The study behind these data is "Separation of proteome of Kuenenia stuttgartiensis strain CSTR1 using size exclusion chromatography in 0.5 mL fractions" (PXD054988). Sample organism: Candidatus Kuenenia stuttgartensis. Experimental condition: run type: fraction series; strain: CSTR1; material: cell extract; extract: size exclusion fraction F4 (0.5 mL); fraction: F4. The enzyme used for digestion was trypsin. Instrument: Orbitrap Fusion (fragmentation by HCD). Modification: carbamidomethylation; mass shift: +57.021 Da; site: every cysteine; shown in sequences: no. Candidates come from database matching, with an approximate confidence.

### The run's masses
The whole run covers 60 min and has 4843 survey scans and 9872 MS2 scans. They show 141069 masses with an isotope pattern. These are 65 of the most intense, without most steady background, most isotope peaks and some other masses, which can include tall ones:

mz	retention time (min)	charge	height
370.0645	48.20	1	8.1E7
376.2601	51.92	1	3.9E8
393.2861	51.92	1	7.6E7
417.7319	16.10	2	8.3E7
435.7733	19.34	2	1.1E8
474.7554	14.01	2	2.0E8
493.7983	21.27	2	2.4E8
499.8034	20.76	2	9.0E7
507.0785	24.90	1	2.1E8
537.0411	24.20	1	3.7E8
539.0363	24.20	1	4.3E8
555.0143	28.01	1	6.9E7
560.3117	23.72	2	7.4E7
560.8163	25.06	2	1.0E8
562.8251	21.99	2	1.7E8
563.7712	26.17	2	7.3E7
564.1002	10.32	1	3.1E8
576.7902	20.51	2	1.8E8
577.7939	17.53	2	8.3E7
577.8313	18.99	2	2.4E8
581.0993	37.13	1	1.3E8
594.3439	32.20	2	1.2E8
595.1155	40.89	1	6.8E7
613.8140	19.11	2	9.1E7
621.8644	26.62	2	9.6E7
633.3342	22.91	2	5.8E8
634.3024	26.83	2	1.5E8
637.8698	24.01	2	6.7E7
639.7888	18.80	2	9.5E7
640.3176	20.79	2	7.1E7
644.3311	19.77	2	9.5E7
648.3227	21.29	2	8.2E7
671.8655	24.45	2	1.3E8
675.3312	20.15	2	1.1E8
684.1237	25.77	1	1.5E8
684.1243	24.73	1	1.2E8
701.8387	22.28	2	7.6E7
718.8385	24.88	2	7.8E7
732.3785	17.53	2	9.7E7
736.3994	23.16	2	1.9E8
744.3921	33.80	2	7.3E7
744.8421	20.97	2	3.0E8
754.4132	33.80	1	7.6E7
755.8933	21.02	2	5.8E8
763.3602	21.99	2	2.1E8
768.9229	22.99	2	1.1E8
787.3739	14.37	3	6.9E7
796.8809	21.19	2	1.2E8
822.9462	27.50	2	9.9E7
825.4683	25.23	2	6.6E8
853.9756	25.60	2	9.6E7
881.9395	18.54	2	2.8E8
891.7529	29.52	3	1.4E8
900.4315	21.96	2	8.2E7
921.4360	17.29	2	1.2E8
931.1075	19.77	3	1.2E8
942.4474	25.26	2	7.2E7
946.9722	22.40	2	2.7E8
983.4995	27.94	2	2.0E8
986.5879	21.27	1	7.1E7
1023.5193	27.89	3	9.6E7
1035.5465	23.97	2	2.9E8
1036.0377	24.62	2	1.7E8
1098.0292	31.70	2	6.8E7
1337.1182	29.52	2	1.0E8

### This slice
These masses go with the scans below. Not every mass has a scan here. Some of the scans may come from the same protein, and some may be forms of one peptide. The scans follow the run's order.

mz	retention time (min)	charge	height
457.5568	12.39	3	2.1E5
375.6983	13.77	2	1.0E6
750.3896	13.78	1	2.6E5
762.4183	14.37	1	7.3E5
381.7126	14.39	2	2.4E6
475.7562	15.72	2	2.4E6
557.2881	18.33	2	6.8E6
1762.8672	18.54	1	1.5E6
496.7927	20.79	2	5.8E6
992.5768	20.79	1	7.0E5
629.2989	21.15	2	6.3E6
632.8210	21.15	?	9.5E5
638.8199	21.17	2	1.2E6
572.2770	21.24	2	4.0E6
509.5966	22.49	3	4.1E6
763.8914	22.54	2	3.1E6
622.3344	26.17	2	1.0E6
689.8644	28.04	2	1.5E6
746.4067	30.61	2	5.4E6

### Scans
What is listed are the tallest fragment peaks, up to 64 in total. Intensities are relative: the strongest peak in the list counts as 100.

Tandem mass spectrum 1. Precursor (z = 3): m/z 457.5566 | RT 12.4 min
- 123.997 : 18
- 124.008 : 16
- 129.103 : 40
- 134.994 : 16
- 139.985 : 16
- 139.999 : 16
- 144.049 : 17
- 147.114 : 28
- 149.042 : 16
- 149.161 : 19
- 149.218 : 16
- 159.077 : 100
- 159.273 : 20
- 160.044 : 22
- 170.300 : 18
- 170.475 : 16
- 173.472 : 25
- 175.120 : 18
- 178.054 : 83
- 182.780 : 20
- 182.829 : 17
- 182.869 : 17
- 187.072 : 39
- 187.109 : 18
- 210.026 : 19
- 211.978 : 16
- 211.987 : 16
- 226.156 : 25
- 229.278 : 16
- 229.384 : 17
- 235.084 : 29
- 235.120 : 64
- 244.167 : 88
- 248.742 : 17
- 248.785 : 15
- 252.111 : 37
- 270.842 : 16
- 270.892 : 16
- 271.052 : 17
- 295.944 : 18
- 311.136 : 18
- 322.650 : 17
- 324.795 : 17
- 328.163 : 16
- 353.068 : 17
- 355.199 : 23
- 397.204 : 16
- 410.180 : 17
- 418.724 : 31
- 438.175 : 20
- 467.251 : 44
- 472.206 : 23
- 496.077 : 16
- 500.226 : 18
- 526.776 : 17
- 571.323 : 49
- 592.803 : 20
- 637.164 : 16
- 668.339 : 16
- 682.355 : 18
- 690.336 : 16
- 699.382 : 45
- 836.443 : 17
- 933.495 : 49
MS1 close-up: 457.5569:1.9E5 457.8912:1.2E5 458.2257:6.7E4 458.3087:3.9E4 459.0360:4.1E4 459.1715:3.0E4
Fragment matches:
| m/z | ion |
|---|---|
| 147.114 | y1 +K |
| 244.167 | y2 +P |
| 571.323 | y5 +AQQ |
| 699.382 | y6 +Q |
| 836.443 | y7 +H |
| 418.724 | y7^2+ |
| 933.495 | y8 +P |
| 467.251 | y8^2+ |
| 592.803 | y10^2+ +NH |
| 187.072 | b2 +DA |
| 438.175 | b4 +NH |
| 500.226 | b9^2+ |
| 129.103 | y1-18 |
| 226.156 | y2-18 |
| 355.199 | y3-17 |
| 682.355 | y6-17 |
| 159.077 | a2 |
| 410.180 | a4 |
| 328.163 | internal-QAQ |
| 690.336 | internal-PHQAQQ |
Best match: DANHPHQAQQPK
Match confidence: 99%

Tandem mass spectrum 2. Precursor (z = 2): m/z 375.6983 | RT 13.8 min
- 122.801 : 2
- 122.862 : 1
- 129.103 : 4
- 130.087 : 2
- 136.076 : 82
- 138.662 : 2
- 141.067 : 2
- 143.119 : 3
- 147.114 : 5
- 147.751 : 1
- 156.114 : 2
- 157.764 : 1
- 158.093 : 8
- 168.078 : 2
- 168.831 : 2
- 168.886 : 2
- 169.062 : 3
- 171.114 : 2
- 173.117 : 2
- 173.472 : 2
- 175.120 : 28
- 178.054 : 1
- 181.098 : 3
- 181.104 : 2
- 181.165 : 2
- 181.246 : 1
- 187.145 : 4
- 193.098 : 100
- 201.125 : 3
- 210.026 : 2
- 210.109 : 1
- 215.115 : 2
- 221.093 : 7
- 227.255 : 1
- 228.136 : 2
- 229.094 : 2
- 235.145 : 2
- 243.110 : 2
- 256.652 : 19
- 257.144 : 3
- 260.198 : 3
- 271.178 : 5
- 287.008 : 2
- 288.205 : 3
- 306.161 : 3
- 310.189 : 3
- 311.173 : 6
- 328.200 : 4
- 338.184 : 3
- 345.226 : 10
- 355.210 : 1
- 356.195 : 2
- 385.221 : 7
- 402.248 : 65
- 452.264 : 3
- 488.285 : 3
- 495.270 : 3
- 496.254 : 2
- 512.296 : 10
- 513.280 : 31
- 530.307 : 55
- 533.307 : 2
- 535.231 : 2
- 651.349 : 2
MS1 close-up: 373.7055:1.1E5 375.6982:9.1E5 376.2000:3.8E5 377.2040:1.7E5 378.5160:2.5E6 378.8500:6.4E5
Fragment matches:
| m/z | ion |
|---|---|
| 175.120 | y1 +R |
| 288.205 | y2 +L |
| 345.226 | y3 +G |
| 402.248 | y4 +G |
| 530.307 | y5 +Q |
| 221.093 | b2 +GY |
| 158.093 | y1-17 |
| 271.178 | y2-17 |
| 328.200 | y3-17 |
| 385.221 | y4-17 |
| 513.280 | y5-17 |
| 257.144 | y5-17^2+ |
| 193.098 | a2 |
| 143.119 | internal-GL-28 |
| 171.114 | internal-GL |
| 228.136 | internal-GGL |
| 243.110 | internal-QGG |
| 356.195 | internal-QGGL |
| 136.076 | immonium Y |
Best match: GYQGGLR
Match confidence: 99%

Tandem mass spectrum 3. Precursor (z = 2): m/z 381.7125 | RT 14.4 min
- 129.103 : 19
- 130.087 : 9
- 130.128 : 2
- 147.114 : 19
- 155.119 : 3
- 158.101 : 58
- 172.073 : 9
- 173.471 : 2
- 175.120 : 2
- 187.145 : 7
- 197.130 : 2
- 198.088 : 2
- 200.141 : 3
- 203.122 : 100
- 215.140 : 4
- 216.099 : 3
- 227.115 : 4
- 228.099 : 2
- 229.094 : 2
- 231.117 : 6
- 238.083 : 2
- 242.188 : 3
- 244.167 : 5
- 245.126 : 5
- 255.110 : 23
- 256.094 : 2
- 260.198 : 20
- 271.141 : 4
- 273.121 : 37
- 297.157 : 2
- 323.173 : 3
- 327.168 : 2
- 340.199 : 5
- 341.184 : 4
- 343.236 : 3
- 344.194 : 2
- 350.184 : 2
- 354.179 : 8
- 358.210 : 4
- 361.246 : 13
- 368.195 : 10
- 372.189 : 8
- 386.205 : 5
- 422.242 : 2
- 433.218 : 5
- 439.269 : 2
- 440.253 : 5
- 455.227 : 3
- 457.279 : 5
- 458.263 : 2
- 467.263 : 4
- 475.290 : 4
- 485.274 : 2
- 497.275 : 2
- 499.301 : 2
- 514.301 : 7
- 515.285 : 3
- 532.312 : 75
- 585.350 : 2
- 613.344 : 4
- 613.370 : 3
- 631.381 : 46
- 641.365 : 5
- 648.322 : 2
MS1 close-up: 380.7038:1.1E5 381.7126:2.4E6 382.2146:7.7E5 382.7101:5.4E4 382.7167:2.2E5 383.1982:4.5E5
Fragment matches:
| m/z | ion |
|---|---|
| 147.114 | y1 +K |
| 260.198 | y2 +L |
| 361.246 | y3 +T |
| 475.290 | y4 +N |
| 532.312 | y5 +G |
| 631.381 | y6 +V |
| 231.117 | b2 +MV |
| 129.103 | y1-18 |
| 130.087 | y1-17 |
| 242.188 | y2-18 |
| 343.236 | y3-18 |
| 457.279 | y4-18 |
| 458.263 | y4-17 |
| 514.301 | y5-18 |
| 515.285 | y5-17 |
| 613.370 | y6-18 |
| 203.122 | a2 |
| 172.073 | internal-GN |
| 187.145 | internal-TL-28 |
| 197.130 | internal-TL-18 |
| 198.088 | internal-NT-18 |
| 215.140 | internal-TL |
| 216.099 | internal-NT |
| 255.110 | internal-GNT-18 |
| 271.141 | internal-VGN |
| 273.121 | internal-GNT |
| 372.189 | internal-VGNT |
| 386.205 | internal-GNTL |
Best match: MVGNTLK
Match confidence: 99%

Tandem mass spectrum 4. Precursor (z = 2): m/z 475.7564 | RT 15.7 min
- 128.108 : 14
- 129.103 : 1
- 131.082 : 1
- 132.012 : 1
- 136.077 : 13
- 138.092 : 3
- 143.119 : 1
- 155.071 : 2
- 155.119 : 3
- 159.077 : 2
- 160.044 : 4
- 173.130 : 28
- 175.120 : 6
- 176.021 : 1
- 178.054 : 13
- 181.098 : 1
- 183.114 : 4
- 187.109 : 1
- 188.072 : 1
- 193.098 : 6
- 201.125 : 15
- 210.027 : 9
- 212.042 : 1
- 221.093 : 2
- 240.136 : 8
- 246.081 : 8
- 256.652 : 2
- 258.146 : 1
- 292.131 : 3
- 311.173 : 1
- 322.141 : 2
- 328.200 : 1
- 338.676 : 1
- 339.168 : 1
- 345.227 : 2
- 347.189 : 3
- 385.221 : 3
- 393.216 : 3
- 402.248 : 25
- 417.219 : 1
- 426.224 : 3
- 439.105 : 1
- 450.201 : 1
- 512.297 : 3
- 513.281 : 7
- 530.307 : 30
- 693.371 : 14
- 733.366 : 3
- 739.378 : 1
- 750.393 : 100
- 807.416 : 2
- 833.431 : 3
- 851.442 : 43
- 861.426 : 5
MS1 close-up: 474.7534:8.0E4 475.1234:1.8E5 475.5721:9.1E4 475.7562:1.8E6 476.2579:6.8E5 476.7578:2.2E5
Against scan 2, the neutral mass is about 200.12 Da heavier. Shared peaks include that scan's y1, y3, y4 and y5.
Fragment matches:
| m/z | ion |
|---|---|
| 175.120 | y1 +R |
| 345.227 | y3 +GL |
| 402.248 | y4 +G |
| 530.307 | y5 +Q |
| 693.371 | y6 +Y |
| 347.189 | y6^2+ |
| 750.393 | y7 +G |
| 851.442 | y8 +T |
| 426.224 | y8^2+ |
| 201.125 | b2 +VT |
| 258.146 | b3 +G |
| 328.200 | y3-17 |
| 385.221 | y4-17 |
| 513.281 | y5-17 |
| 338.676 | y6-17^2+ |
| 733.366 | y7-17 |
| 833.431 | y8-18 |
| 417.219 | y8-18^2+ |
| 183.114 | b2-18 |
| 240.136 | b3-18 |
| 173.130 | a2 |
| 131.082 | internal-TG-28 |
| 159.077 | internal-TG |
| 193.098 | internal-GY-28 |
| 221.093 | internal-GY |
| 292.131 | internal-YQ |
| 322.141 | internal-TGY |
| 450.201 | internal-TGYQ |
| 136.077 | immonium Y |
Best match: VTGYQGGLR
Match confidence: 99%

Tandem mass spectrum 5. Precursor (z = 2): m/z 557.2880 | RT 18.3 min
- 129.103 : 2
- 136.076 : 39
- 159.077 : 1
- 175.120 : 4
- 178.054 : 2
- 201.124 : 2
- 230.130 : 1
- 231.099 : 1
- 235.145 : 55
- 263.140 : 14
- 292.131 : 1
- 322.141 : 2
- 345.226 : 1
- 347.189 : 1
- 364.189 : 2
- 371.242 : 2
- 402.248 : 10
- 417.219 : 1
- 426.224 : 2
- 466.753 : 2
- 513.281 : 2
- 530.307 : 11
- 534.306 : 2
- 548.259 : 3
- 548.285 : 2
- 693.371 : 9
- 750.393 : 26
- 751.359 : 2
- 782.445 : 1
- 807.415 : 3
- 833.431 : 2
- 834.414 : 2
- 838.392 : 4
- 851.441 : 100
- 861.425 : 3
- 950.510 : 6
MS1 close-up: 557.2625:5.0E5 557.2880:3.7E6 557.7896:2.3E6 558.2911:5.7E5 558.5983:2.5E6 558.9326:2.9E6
Against scan 4, this peptide measures about 163.06 Da heavier. Shared peaks include scan 4's y3, y4, y5, y6, y6^2+, y7, y8 and y8^2+. Moved by the same mass: that scan's b2 to 364.189 (b3 here).
Fragment matches:
| m/z | ion |
|---|---|
| 175.120 | y1 +R |
| 345.226 | y3 +GL |
| 402.248 | y4 +G |
| 530.307 | y5 +Q |
| 693.371 | y6 +Y |
| 347.189 | y6^2+ |
| 750.393 | y7 +G |
| 851.441 | y8 +T |
| 426.224 | y8^2+ |
| 950.510 | y9 +V |
| 263.140 | b2 +YV |
| 364.189 | b3 +T |
| 513.281 | y5-17 |
| 833.431 | y8-18 |
| 834.414 | y8-17 |
| 417.219 | y8-18^2+ |
| 466.753 | y9-18^2+ |
| 235.145 | a2 |
| 548.285 | precursor-18^2+ |
| 159.077 | internal-TG |
| 201.124 | internal-VT |
| 292.131 | internal-YQ |
| 322.141 | internal-TGY |
| 136.076 | immonium Y |
Best match: YVTGYQGGLR
Match confidence: 99%

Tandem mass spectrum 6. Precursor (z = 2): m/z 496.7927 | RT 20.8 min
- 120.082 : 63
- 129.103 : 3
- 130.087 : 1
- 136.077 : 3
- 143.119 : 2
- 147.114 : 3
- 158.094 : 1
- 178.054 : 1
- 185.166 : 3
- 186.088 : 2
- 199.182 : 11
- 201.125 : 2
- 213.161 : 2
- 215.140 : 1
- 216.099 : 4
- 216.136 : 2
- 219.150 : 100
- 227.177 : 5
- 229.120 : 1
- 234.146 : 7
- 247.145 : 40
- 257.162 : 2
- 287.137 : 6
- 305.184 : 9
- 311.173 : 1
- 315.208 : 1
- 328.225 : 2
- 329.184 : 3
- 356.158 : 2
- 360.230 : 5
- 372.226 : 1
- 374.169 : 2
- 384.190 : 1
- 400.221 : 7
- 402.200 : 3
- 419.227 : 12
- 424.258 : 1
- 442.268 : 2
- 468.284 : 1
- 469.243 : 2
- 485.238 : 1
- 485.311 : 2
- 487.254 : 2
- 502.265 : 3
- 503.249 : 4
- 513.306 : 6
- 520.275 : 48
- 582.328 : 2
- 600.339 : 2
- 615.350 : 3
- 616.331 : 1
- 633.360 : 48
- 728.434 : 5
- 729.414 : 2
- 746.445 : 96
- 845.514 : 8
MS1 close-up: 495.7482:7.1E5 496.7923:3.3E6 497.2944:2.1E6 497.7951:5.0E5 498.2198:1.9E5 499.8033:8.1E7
Fragment matches:
| m/z | ion |
|---|---|
| 147.114 | y1 +K |
| 234.146 | y2 +S |
| 305.184 | y3 +A |
| 419.227 | y4 +N |
| 520.275 | y5 +T |
| 633.360 | y6 +I |
| 746.445 | y7 +I |
| 845.514 | y8 +V |
| 247.145 | b2 +FV |
| 360.230 | b3 +I |
| 129.103 | y1-18 |
| 130.087 | y1-17 |
| 216.136 | y2-18 |
| 402.200 | y4-17 |
| 502.265 | y5-18 |
| 503.249 | y5-17 |
| 615.350 | y6-18 |
| 616.331 | y6-17 |
| 728.434 | y7-18 |
| 729.414 | y7-17 |
| 219.150 | a2 |
| 158.094 | internal-NA-28 |
| 185.166 | internal-VI-28 |
| 186.088 | internal-NA |
| 199.182 | internal-II-28 |
| 213.161 | internal-VI |
| 215.140 | internal-IT |
| 216.099 | internal-TN |
| 227.177 | internal-II |
| 287.137 | internal-TNA |
| 311.173 | internal-ITN-18 |
| 328.225 | internal-IIT |
| 329.184 | internal-ITN |
| 374.169 | internal-TNAS |
| 400.221 | internal-ITNA |
| 442.268 | internal-IITN |
| 120.082 | immonium F |
Best match: FVIITNASK
Match confidence: 99%

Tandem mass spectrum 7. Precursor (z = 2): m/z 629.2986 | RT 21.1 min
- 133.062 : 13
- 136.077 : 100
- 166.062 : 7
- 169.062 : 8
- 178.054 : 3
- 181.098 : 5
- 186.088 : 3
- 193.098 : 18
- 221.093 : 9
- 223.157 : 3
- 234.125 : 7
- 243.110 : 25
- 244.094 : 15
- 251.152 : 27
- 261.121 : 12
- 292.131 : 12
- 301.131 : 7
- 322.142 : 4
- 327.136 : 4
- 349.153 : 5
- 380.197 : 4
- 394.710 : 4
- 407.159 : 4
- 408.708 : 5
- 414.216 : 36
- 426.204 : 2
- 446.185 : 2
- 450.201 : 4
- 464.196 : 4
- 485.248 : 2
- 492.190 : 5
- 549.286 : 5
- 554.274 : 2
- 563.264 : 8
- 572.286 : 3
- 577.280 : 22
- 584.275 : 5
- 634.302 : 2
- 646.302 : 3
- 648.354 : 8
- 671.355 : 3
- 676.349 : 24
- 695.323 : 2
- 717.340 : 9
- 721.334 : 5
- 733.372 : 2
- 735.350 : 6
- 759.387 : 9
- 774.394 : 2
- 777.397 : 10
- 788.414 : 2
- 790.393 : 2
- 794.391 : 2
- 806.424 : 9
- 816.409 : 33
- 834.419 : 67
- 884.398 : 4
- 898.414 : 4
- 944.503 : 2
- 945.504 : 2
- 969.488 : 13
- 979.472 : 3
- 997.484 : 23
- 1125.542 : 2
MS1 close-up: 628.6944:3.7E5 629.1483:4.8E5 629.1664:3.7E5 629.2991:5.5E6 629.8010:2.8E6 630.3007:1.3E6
Fragment matches:
| m/z | ion |
|---|---|
| 133.062 | y2 +GG |
| 261.121 | y3 +Q |
| 251.152 | b2 +IH |
| 414.216 | b3 +Y |
| 577.280 | b4 +Y |
| 676.349 | b5 +V |
| 777.397 | b6 +T |
| 834.419 | b7 +G |
| 997.484 | b8 +Y |
| 1125.542 | b9 +Q |
| 243.110 | y3-18 |
| 244.094 | y3-17 |
| 407.159 | y4-17 |
| 759.387 | b6-18 |
| 380.197 | b6-18^2+ |
| 816.409 | b7-18 |
| 408.708 | b7-18^2+ |
| 979.472 | b8-18 |
| 554.274 | b9-18^2+ |
| 223.157 | a2 |
| 549.286 | a4 |
| 648.354 | a5 |
| 806.424 | a7 |
| 969.488 | a8 |
| 186.088 | internal-QG |
| 193.098 | internal-GY-28 |
| 221.093 | internal-GY |
| 292.131 | internal-YQ |
| 301.131 | internal-HY |
| 322.142 | internal-TGY |
| 327.136 | internal-YY |
| 349.153 | internal-GYQ |
| 426.204 | internal-YYV |
| 450.201 | internal-TGYQ |
| 464.196 | internal-HYY |
| 563.264 | internal-HYYV |
| 136.077 | immonium Y |
Best match: IHYYVTGYQGG
Match confidence: 99%

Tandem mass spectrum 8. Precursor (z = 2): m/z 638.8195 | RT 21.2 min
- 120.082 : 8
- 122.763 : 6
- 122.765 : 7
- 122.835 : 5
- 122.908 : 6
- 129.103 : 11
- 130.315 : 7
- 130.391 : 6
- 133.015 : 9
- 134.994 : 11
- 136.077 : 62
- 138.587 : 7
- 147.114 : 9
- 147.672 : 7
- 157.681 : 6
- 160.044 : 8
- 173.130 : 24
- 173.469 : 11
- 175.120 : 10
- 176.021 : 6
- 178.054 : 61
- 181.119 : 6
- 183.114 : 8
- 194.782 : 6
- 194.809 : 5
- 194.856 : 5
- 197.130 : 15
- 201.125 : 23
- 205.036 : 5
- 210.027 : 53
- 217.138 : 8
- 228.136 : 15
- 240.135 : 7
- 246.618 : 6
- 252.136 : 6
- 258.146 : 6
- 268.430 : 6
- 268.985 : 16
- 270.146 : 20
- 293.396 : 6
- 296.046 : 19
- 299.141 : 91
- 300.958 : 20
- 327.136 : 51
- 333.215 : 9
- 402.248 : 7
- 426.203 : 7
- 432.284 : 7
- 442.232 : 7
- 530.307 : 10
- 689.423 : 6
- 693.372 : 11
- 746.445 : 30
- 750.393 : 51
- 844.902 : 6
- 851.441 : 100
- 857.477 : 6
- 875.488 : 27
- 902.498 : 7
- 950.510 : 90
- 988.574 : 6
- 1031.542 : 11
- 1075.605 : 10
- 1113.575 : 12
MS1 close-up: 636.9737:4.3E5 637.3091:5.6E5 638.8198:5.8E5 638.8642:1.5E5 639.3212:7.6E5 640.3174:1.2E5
Compared with scan 5, the neutral mass is about 163.06 Da heavier. The peaks in common include that scan's y1, y4, y5, y6, y7, y8 and y9. Shifted by that mass: that scan's b2 to 426.203 (b3 here).
Fragment matches:
| m/z | ion |
|---|---|
| 175.120 | y1 +R |
| 402.248 | y4 +GGL |
| 530.307 | y5 +Q |
| 693.372 | y6 +Y |
| 750.393 | y7 +G |
| 851.441 | y8 +T |
| 950.510 | y9 +V |
| 1113.575 | y10 +Y |
| 327.136 | b2 +YY |
| 426.203 | b3 +V |
| 299.141 | a2 |
| 173.130 | internal-VT-28 |
| 183.114 | internal-VT-18 |
| 201.125 | internal-VT |
| 228.136 | internal-GGL |
| 240.135 | internal-VTG-18 |
| 258.146 | internal-VTG |
| 136.077 | immonium Y |
Best match: YYVTGYQGGLR
Match confidence: 99%

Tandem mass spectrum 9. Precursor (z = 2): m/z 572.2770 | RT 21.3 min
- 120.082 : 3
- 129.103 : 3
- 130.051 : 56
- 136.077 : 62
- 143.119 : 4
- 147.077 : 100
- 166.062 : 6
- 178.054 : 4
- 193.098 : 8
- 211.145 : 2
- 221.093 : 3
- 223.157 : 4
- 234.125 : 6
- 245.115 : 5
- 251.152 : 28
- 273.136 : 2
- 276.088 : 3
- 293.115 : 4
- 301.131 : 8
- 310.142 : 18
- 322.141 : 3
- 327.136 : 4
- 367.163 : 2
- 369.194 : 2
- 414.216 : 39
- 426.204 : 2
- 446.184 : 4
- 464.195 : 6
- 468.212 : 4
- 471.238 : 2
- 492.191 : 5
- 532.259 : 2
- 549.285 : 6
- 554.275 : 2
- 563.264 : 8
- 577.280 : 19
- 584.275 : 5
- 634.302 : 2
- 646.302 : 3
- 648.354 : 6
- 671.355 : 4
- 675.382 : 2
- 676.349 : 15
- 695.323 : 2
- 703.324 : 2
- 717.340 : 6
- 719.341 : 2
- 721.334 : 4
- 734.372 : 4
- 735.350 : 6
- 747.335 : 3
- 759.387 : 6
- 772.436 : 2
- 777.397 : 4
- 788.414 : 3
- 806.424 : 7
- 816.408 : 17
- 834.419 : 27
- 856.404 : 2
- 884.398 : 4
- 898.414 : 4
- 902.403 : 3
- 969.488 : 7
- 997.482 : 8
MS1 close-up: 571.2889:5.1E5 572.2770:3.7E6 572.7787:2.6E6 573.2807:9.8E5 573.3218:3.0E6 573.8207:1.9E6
Against scan 7, the neutral mass is about 114.04 Da lighter. The peaks in common include that scan's b2, b3, b4, b5, b6, b7 and b8. Shifted by that mass: that scan's y3 to 147.077 (y1 here).
Fragment matches:
| m/z | ion |
|---|---|
| 147.077 | y1 +Q |
| 310.142 | y2 +Y |
| 367.163 | y3 +G |
| 468.212 | y4 +T |
| 251.152 | b2 +IH |
| 414.216 | b3 +Y |
| 577.280 | b4 +Y |
| 676.349 | b5 +V |
| 777.397 | b6 +T |
| 834.419 | b7 +G |
| 997.482 | b8 +Y |
| 130.051 | y1-17 |
| 293.115 | y2-17 |
| 759.387 | b6-18 |
| 816.408 | b7-18 |
| 223.157 | a2 |
| 549.285 | a4 |
| 648.354 | a5 |
| 806.424 | a7 |
| 969.488 | a8 |
| 193.098 | internal-GY-28 |
| 221.093 | internal-GY |
| 273.136 | internal-HY-28 |
| 301.131 | internal-HY |
| 322.141 | internal-TGY |
| 327.136 | internal-YY |
| 426.204 | internal-YYV |
| 464.195 | internal-HYY |
| 563.264 | internal-HYYV |
| 136.077 | immonium Y |
Best match: IHYYVTGYQ
Match confidence: 99%

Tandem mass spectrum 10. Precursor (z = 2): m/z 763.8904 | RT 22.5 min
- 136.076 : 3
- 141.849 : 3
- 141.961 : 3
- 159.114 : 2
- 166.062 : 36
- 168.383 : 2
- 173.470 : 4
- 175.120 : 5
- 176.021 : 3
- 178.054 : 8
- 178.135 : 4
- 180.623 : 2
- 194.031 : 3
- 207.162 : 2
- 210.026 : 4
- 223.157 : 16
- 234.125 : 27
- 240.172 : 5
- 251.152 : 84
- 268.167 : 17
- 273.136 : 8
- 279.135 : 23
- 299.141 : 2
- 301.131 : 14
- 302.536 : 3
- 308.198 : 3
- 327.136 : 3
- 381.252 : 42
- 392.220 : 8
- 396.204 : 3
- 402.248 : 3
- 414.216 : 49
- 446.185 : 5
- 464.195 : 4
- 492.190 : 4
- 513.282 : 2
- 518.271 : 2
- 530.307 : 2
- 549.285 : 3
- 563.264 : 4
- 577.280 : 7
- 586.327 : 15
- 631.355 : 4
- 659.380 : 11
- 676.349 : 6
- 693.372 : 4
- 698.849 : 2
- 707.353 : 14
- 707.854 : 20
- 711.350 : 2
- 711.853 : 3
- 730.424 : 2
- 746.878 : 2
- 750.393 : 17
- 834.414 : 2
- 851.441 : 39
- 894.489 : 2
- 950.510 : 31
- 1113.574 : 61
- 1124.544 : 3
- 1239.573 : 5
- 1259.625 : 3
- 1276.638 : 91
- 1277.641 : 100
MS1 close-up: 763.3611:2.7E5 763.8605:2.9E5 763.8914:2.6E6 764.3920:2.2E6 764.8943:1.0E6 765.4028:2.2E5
Compared with scan 8, this peptide measures about 250.14 Da heavier. The peaks in common include that scan's y1, y4, y5, y6, y7, y8, y9 and y10. Moved by the same mass: that scan's b2 to 577.280 (b4 here), b3 to 676.349 (b5 here).
Fragment matches:
| m/z | ion |
|---|---|
| 175.120 | y1 +R |
| 402.248 | y4 +GGL |
| 530.307 | y5 +Q |
| 693.372 | y6 +Y |
| 750.393 | y7 +G |
| 851.441 | y8 +T |
| 950.510 | y9 +V |
| 1113.574 | y10 +Y |
| 1276.638 | y11 +Y |
| 707.353 | y12^2+ +H |
| 251.152 | b2 +IH |
| 414.216 | b3 +Y |
| 577.280 | b4 +Y |
| 676.349 | b5 +V |
| 834.414 | b7 +TG |
| 513.282 | y5-17 |
| 396.204 | b3-18 |
| 223.157 | a2 |
| 549.285 | a4 |
| 273.136 | internal-HY-28 |
| 299.141 | internal-YY-28 |
| 301.131 | internal-HY |
| 327.136 | internal-YY |
| 464.195 | internal-HYY |
| 563.264 | internal-HYYV |
| 136.076 | immonium Y |
| 707.854 | y12^2+ 13C |
| 1277.641 | y11 13C |
Best match: IHYYVTGYQGGLR
Match confidence: 99%

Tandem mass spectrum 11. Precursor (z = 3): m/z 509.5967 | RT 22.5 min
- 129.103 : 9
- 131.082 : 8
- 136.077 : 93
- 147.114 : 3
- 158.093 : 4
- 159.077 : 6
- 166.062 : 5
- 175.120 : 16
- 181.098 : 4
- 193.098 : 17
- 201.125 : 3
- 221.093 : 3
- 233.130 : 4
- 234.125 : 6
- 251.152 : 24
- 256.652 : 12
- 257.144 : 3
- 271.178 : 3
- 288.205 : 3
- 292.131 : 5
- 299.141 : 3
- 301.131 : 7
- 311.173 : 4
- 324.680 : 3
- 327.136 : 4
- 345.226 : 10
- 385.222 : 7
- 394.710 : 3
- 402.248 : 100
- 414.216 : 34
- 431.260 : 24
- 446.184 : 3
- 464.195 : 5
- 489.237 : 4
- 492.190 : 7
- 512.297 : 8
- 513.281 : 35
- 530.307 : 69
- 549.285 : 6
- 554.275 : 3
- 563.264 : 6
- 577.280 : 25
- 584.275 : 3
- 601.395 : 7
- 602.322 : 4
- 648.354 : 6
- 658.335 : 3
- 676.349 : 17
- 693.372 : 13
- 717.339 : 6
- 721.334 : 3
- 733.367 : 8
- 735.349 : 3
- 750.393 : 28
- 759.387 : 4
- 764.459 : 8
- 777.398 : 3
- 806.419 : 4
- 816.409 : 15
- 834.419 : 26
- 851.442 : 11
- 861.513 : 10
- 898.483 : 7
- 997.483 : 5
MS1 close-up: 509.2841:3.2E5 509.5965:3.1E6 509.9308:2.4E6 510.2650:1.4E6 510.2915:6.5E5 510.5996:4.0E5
Same neutral mass as scan 10, at another charge and at about the same time. Recurring here: scan 10's b5, b7, y1, y4, y5, y6, y7 and y8.
Fragment matches:
| m/z | ion |
|---|---|
| 175.120 | y1 +R |
| 288.205 | y2 +L |
| 345.226 | y3 +G |
| 402.248 | y4 +G |
| 530.307 | y5 +Q |
| 693.372 | y6 +Y |
| 750.393 | y7 +G |
| 851.442 | y8 +T |
| 251.152 | b2 +IH |
| 414.216 | b3 +Y |
| 577.280 | b4 +Y |
| 676.349 | b5 +V |
| 777.398 | b6 +T |
| 834.419 | b7 +G |
| 997.483 | b8 +Y |
| 158.093 | y1-17 |
| 271.178 | y2-17 |
| 385.222 | y4-17 |
| 513.281 | y5-17 |
| 257.144 | y5-17^2+ |
| 733.367 | y7-17 |
| 658.335 | b5-18 |
| 759.387 | b6-18 |
| 816.409 | b7-18 |
| 554.275 | b9-18^2+ |
| 549.285 | a4 |
| 648.354 | a5 |
| 806.419 | a7 |
| 131.082 | internal-TG-28 |
| 159.077 | internal-TG |
| 193.098 | internal-GY-28 |
| 201.125 | internal-VT |
| 221.093 | internal-GY |
| 292.131 | internal-YQ |
| 299.141 | internal-YY-28 |
| 301.131 | internal-HY |
| 327.136 | internal-YY |
| 464.195 | internal-HYY |
| 563.264 | internal-HYYV |
| 136.077 | immonium Y |
Best match: IHYYVTGYQGGLR
Match confidence: 99%

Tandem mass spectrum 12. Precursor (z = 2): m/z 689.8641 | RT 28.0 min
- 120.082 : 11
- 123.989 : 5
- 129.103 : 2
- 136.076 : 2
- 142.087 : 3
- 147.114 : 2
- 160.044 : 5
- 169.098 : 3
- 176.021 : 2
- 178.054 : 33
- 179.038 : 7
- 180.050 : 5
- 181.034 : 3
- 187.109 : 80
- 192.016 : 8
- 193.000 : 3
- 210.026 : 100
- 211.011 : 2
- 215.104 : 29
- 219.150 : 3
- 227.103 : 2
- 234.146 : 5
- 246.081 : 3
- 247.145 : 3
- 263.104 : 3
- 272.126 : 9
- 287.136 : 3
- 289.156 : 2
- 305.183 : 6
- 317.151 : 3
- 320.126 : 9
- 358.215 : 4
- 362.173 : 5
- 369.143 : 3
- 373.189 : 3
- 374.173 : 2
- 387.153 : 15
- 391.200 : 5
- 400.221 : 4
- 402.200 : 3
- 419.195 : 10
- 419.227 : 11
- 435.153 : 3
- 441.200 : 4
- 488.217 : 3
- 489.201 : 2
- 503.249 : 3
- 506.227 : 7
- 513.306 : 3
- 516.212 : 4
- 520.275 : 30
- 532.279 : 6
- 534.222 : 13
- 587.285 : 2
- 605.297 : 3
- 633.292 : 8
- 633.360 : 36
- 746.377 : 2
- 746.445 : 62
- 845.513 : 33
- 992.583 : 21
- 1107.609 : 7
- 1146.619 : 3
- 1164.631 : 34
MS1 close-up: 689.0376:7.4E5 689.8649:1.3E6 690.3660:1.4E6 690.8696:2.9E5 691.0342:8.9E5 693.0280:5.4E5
Compared with scan 6, this peptide measures about 386.14 Da heavier. The peaks in common include that scan's y1, y2, y3, y4, y5, y6, y7 and y8. Moved by the same mass: that scan's b2 to 633.292 (b6 here), b3 to 746.377 (b7 here).
Fragment matches:
| m/z | ion |
|---|---|
| 147.114 | y1 +K |
| 234.146 | y2 +S |
| 305.183 | y3 +A |
| 419.227 | y4 +N |
| 520.275 | y5 +T |
| 633.360 | y6 +I |
| 746.445 | y7 +I |
| 845.513 | y8 +V |
| 992.583 | y9 +F |
| 1107.609 | y10 +D |
| 1164.631 | y11 +G |
| 215.104 | b2 +DV |
| 272.126 | b3 +G |
| 387.153 | b4 +D |
| 534.222 | b5 +F |
| 633.292 | b6 +V |
| 746.377 | b7 +I |
| 129.103 | y1-18 |
| 402.200 | y4-17 |
| 503.249 | y5-17 |
| 1146.619 | y11-18 |
| 369.143 | b4-18 |
| 516.212 | b5-18 |
| 187.109 | a2 |
| 506.227 | a5 |
| 605.297 | a6 |
| 219.150 | internal-FV-28 |
| 247.145 | internal-FV |
| 263.104 | internal-DF |
| 287.136 | internal-TNA |
| 320.126 | internal-GDF |
| 362.173 | internal-DFV |
| 400.221 | internal-ITNA |
| 419.195 | internal-VGDF |
| 120.082 | immonium F |
Best match: DVGDFVIITNASK
Match confidence: 99%

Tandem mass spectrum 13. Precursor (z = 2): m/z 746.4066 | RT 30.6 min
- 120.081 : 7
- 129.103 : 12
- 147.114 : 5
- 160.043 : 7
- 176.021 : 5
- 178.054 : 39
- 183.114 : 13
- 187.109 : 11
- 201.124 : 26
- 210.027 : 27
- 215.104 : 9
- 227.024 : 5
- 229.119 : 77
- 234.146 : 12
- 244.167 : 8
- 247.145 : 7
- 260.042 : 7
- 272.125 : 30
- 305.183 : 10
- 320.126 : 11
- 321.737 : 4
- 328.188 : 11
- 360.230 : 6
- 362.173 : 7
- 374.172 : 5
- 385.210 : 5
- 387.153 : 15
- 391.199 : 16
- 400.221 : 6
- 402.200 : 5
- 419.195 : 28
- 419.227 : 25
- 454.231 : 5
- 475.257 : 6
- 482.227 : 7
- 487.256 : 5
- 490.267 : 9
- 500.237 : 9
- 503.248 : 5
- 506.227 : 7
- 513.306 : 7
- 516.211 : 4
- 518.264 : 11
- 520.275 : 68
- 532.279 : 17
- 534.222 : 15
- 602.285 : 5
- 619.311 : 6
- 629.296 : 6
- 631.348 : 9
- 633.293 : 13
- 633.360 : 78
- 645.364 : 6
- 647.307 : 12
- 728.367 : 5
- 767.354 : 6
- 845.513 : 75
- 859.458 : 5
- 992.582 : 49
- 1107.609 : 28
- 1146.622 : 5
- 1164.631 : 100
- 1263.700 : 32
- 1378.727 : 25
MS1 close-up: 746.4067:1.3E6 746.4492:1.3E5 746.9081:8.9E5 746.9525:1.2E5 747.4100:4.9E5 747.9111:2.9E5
Relative to scan 12, this peptide measures about 113.09 Da heavier. Recurring here: scan 12's y3, y4, y5, y6, y8, y9, y10 and y11. Shifted by that mass: scan 12's b2 to 328.188 (b3 here), b3 to 385.210 (b4 here), b4 to 500.237 (b5 here), b5 to 647.307 (b6 here), b7 to 859.458 (b8 here).
Fragment matches:
| m/z | ion |
|---|---|
| 147.114 | y1 +K |
| 234.146 | y2 +S |
| 305.183 | y3 +A |
| 419.227 | y4 +N |
| 520.275 | y5 +T |
| 633.360 | y6 +I |
| 845.513 | y8 +VI |
| 992.582 | y9 +F |
| 1107.609 | y10 +D |
| 1164.631 | y11 +G |
| 1263.700 | y12 +V |
| 1378.727 | y13 +D |
| 229.119 | b2 +ID |
| 328.188 | b3 +V |
| 385.210 | b4 +G |
| 500.237 | b5 +D |
| 647.307 | b6 +F |
| 859.458 | b8 +VI |
| 129.103 | y1-18 |
| 402.200 | y4-17 |
| 503.248 | y5-17 |
| 1146.622 | y11-18 |
| 482.227 | b5-18 |
| 629.296 | b6-18 |
| 728.367 | b7-18 |
| 201.124 | a2 |
| 619.311 | a6 |
| 187.109 | internal-DV-28 |
| 215.104 | internal-DV |
| 247.145 | internal-FV |
| 272.125 | internal-DVG |
| 320.126 | internal-GDF |
| 360.230 | internal-FVI |
| 362.173 | internal-DFV |
| 374.172 | internal-TNAS |
| 387.153 | internal-DVGD |
| 400.221 | internal-ITNA |
| 419.195 | internal-VGDF |
| 475.257 | internal-DFVI |
| 120.081 | immonium F |
Best match: IDVGDFVIITNASK
Match confidence: 99%

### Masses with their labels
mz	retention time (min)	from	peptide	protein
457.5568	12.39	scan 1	DANHPHQAQQPK	rplM
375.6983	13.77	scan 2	GYQGGLR	rplM
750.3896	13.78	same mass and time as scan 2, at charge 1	GYQGGLR	rplM
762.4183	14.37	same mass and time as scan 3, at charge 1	MVGNTLK	rplM
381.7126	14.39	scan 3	MVGNTLK	rplM
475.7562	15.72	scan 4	VTGYQGGLR	rplM
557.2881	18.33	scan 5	YVTGYQGGLR	rplM
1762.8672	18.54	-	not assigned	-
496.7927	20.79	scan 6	FVIITNASK	rplM
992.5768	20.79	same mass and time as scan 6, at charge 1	FVIITNASK	rplM
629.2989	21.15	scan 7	IHYYVTGYQGG	rplM
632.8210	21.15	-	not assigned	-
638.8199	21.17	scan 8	YYVTGYQGGLR	rplM
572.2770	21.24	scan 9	IHYYVTGYQ	rplM
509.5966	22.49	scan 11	IHYYVTGYQGGLR	rplM
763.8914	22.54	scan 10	IHYYVTGYQGGLR	rplM
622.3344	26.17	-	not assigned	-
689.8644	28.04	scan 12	DVGDFVIITNASK	rplM
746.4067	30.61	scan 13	IDVGDFVIITNASK	rplM

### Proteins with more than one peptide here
- Scans 1, 2, 3, 4, 5, 6, 7, 8, 9, 10, 11, 12 and 13: 12 peptides of Large ribosomal subunit protein uL13 (rplM, Q1Q7L6, Kuenenia stuttgartiensis). These scans cover residues 48-61, 73-85, 88-94 and 127-138 of its 144 residues.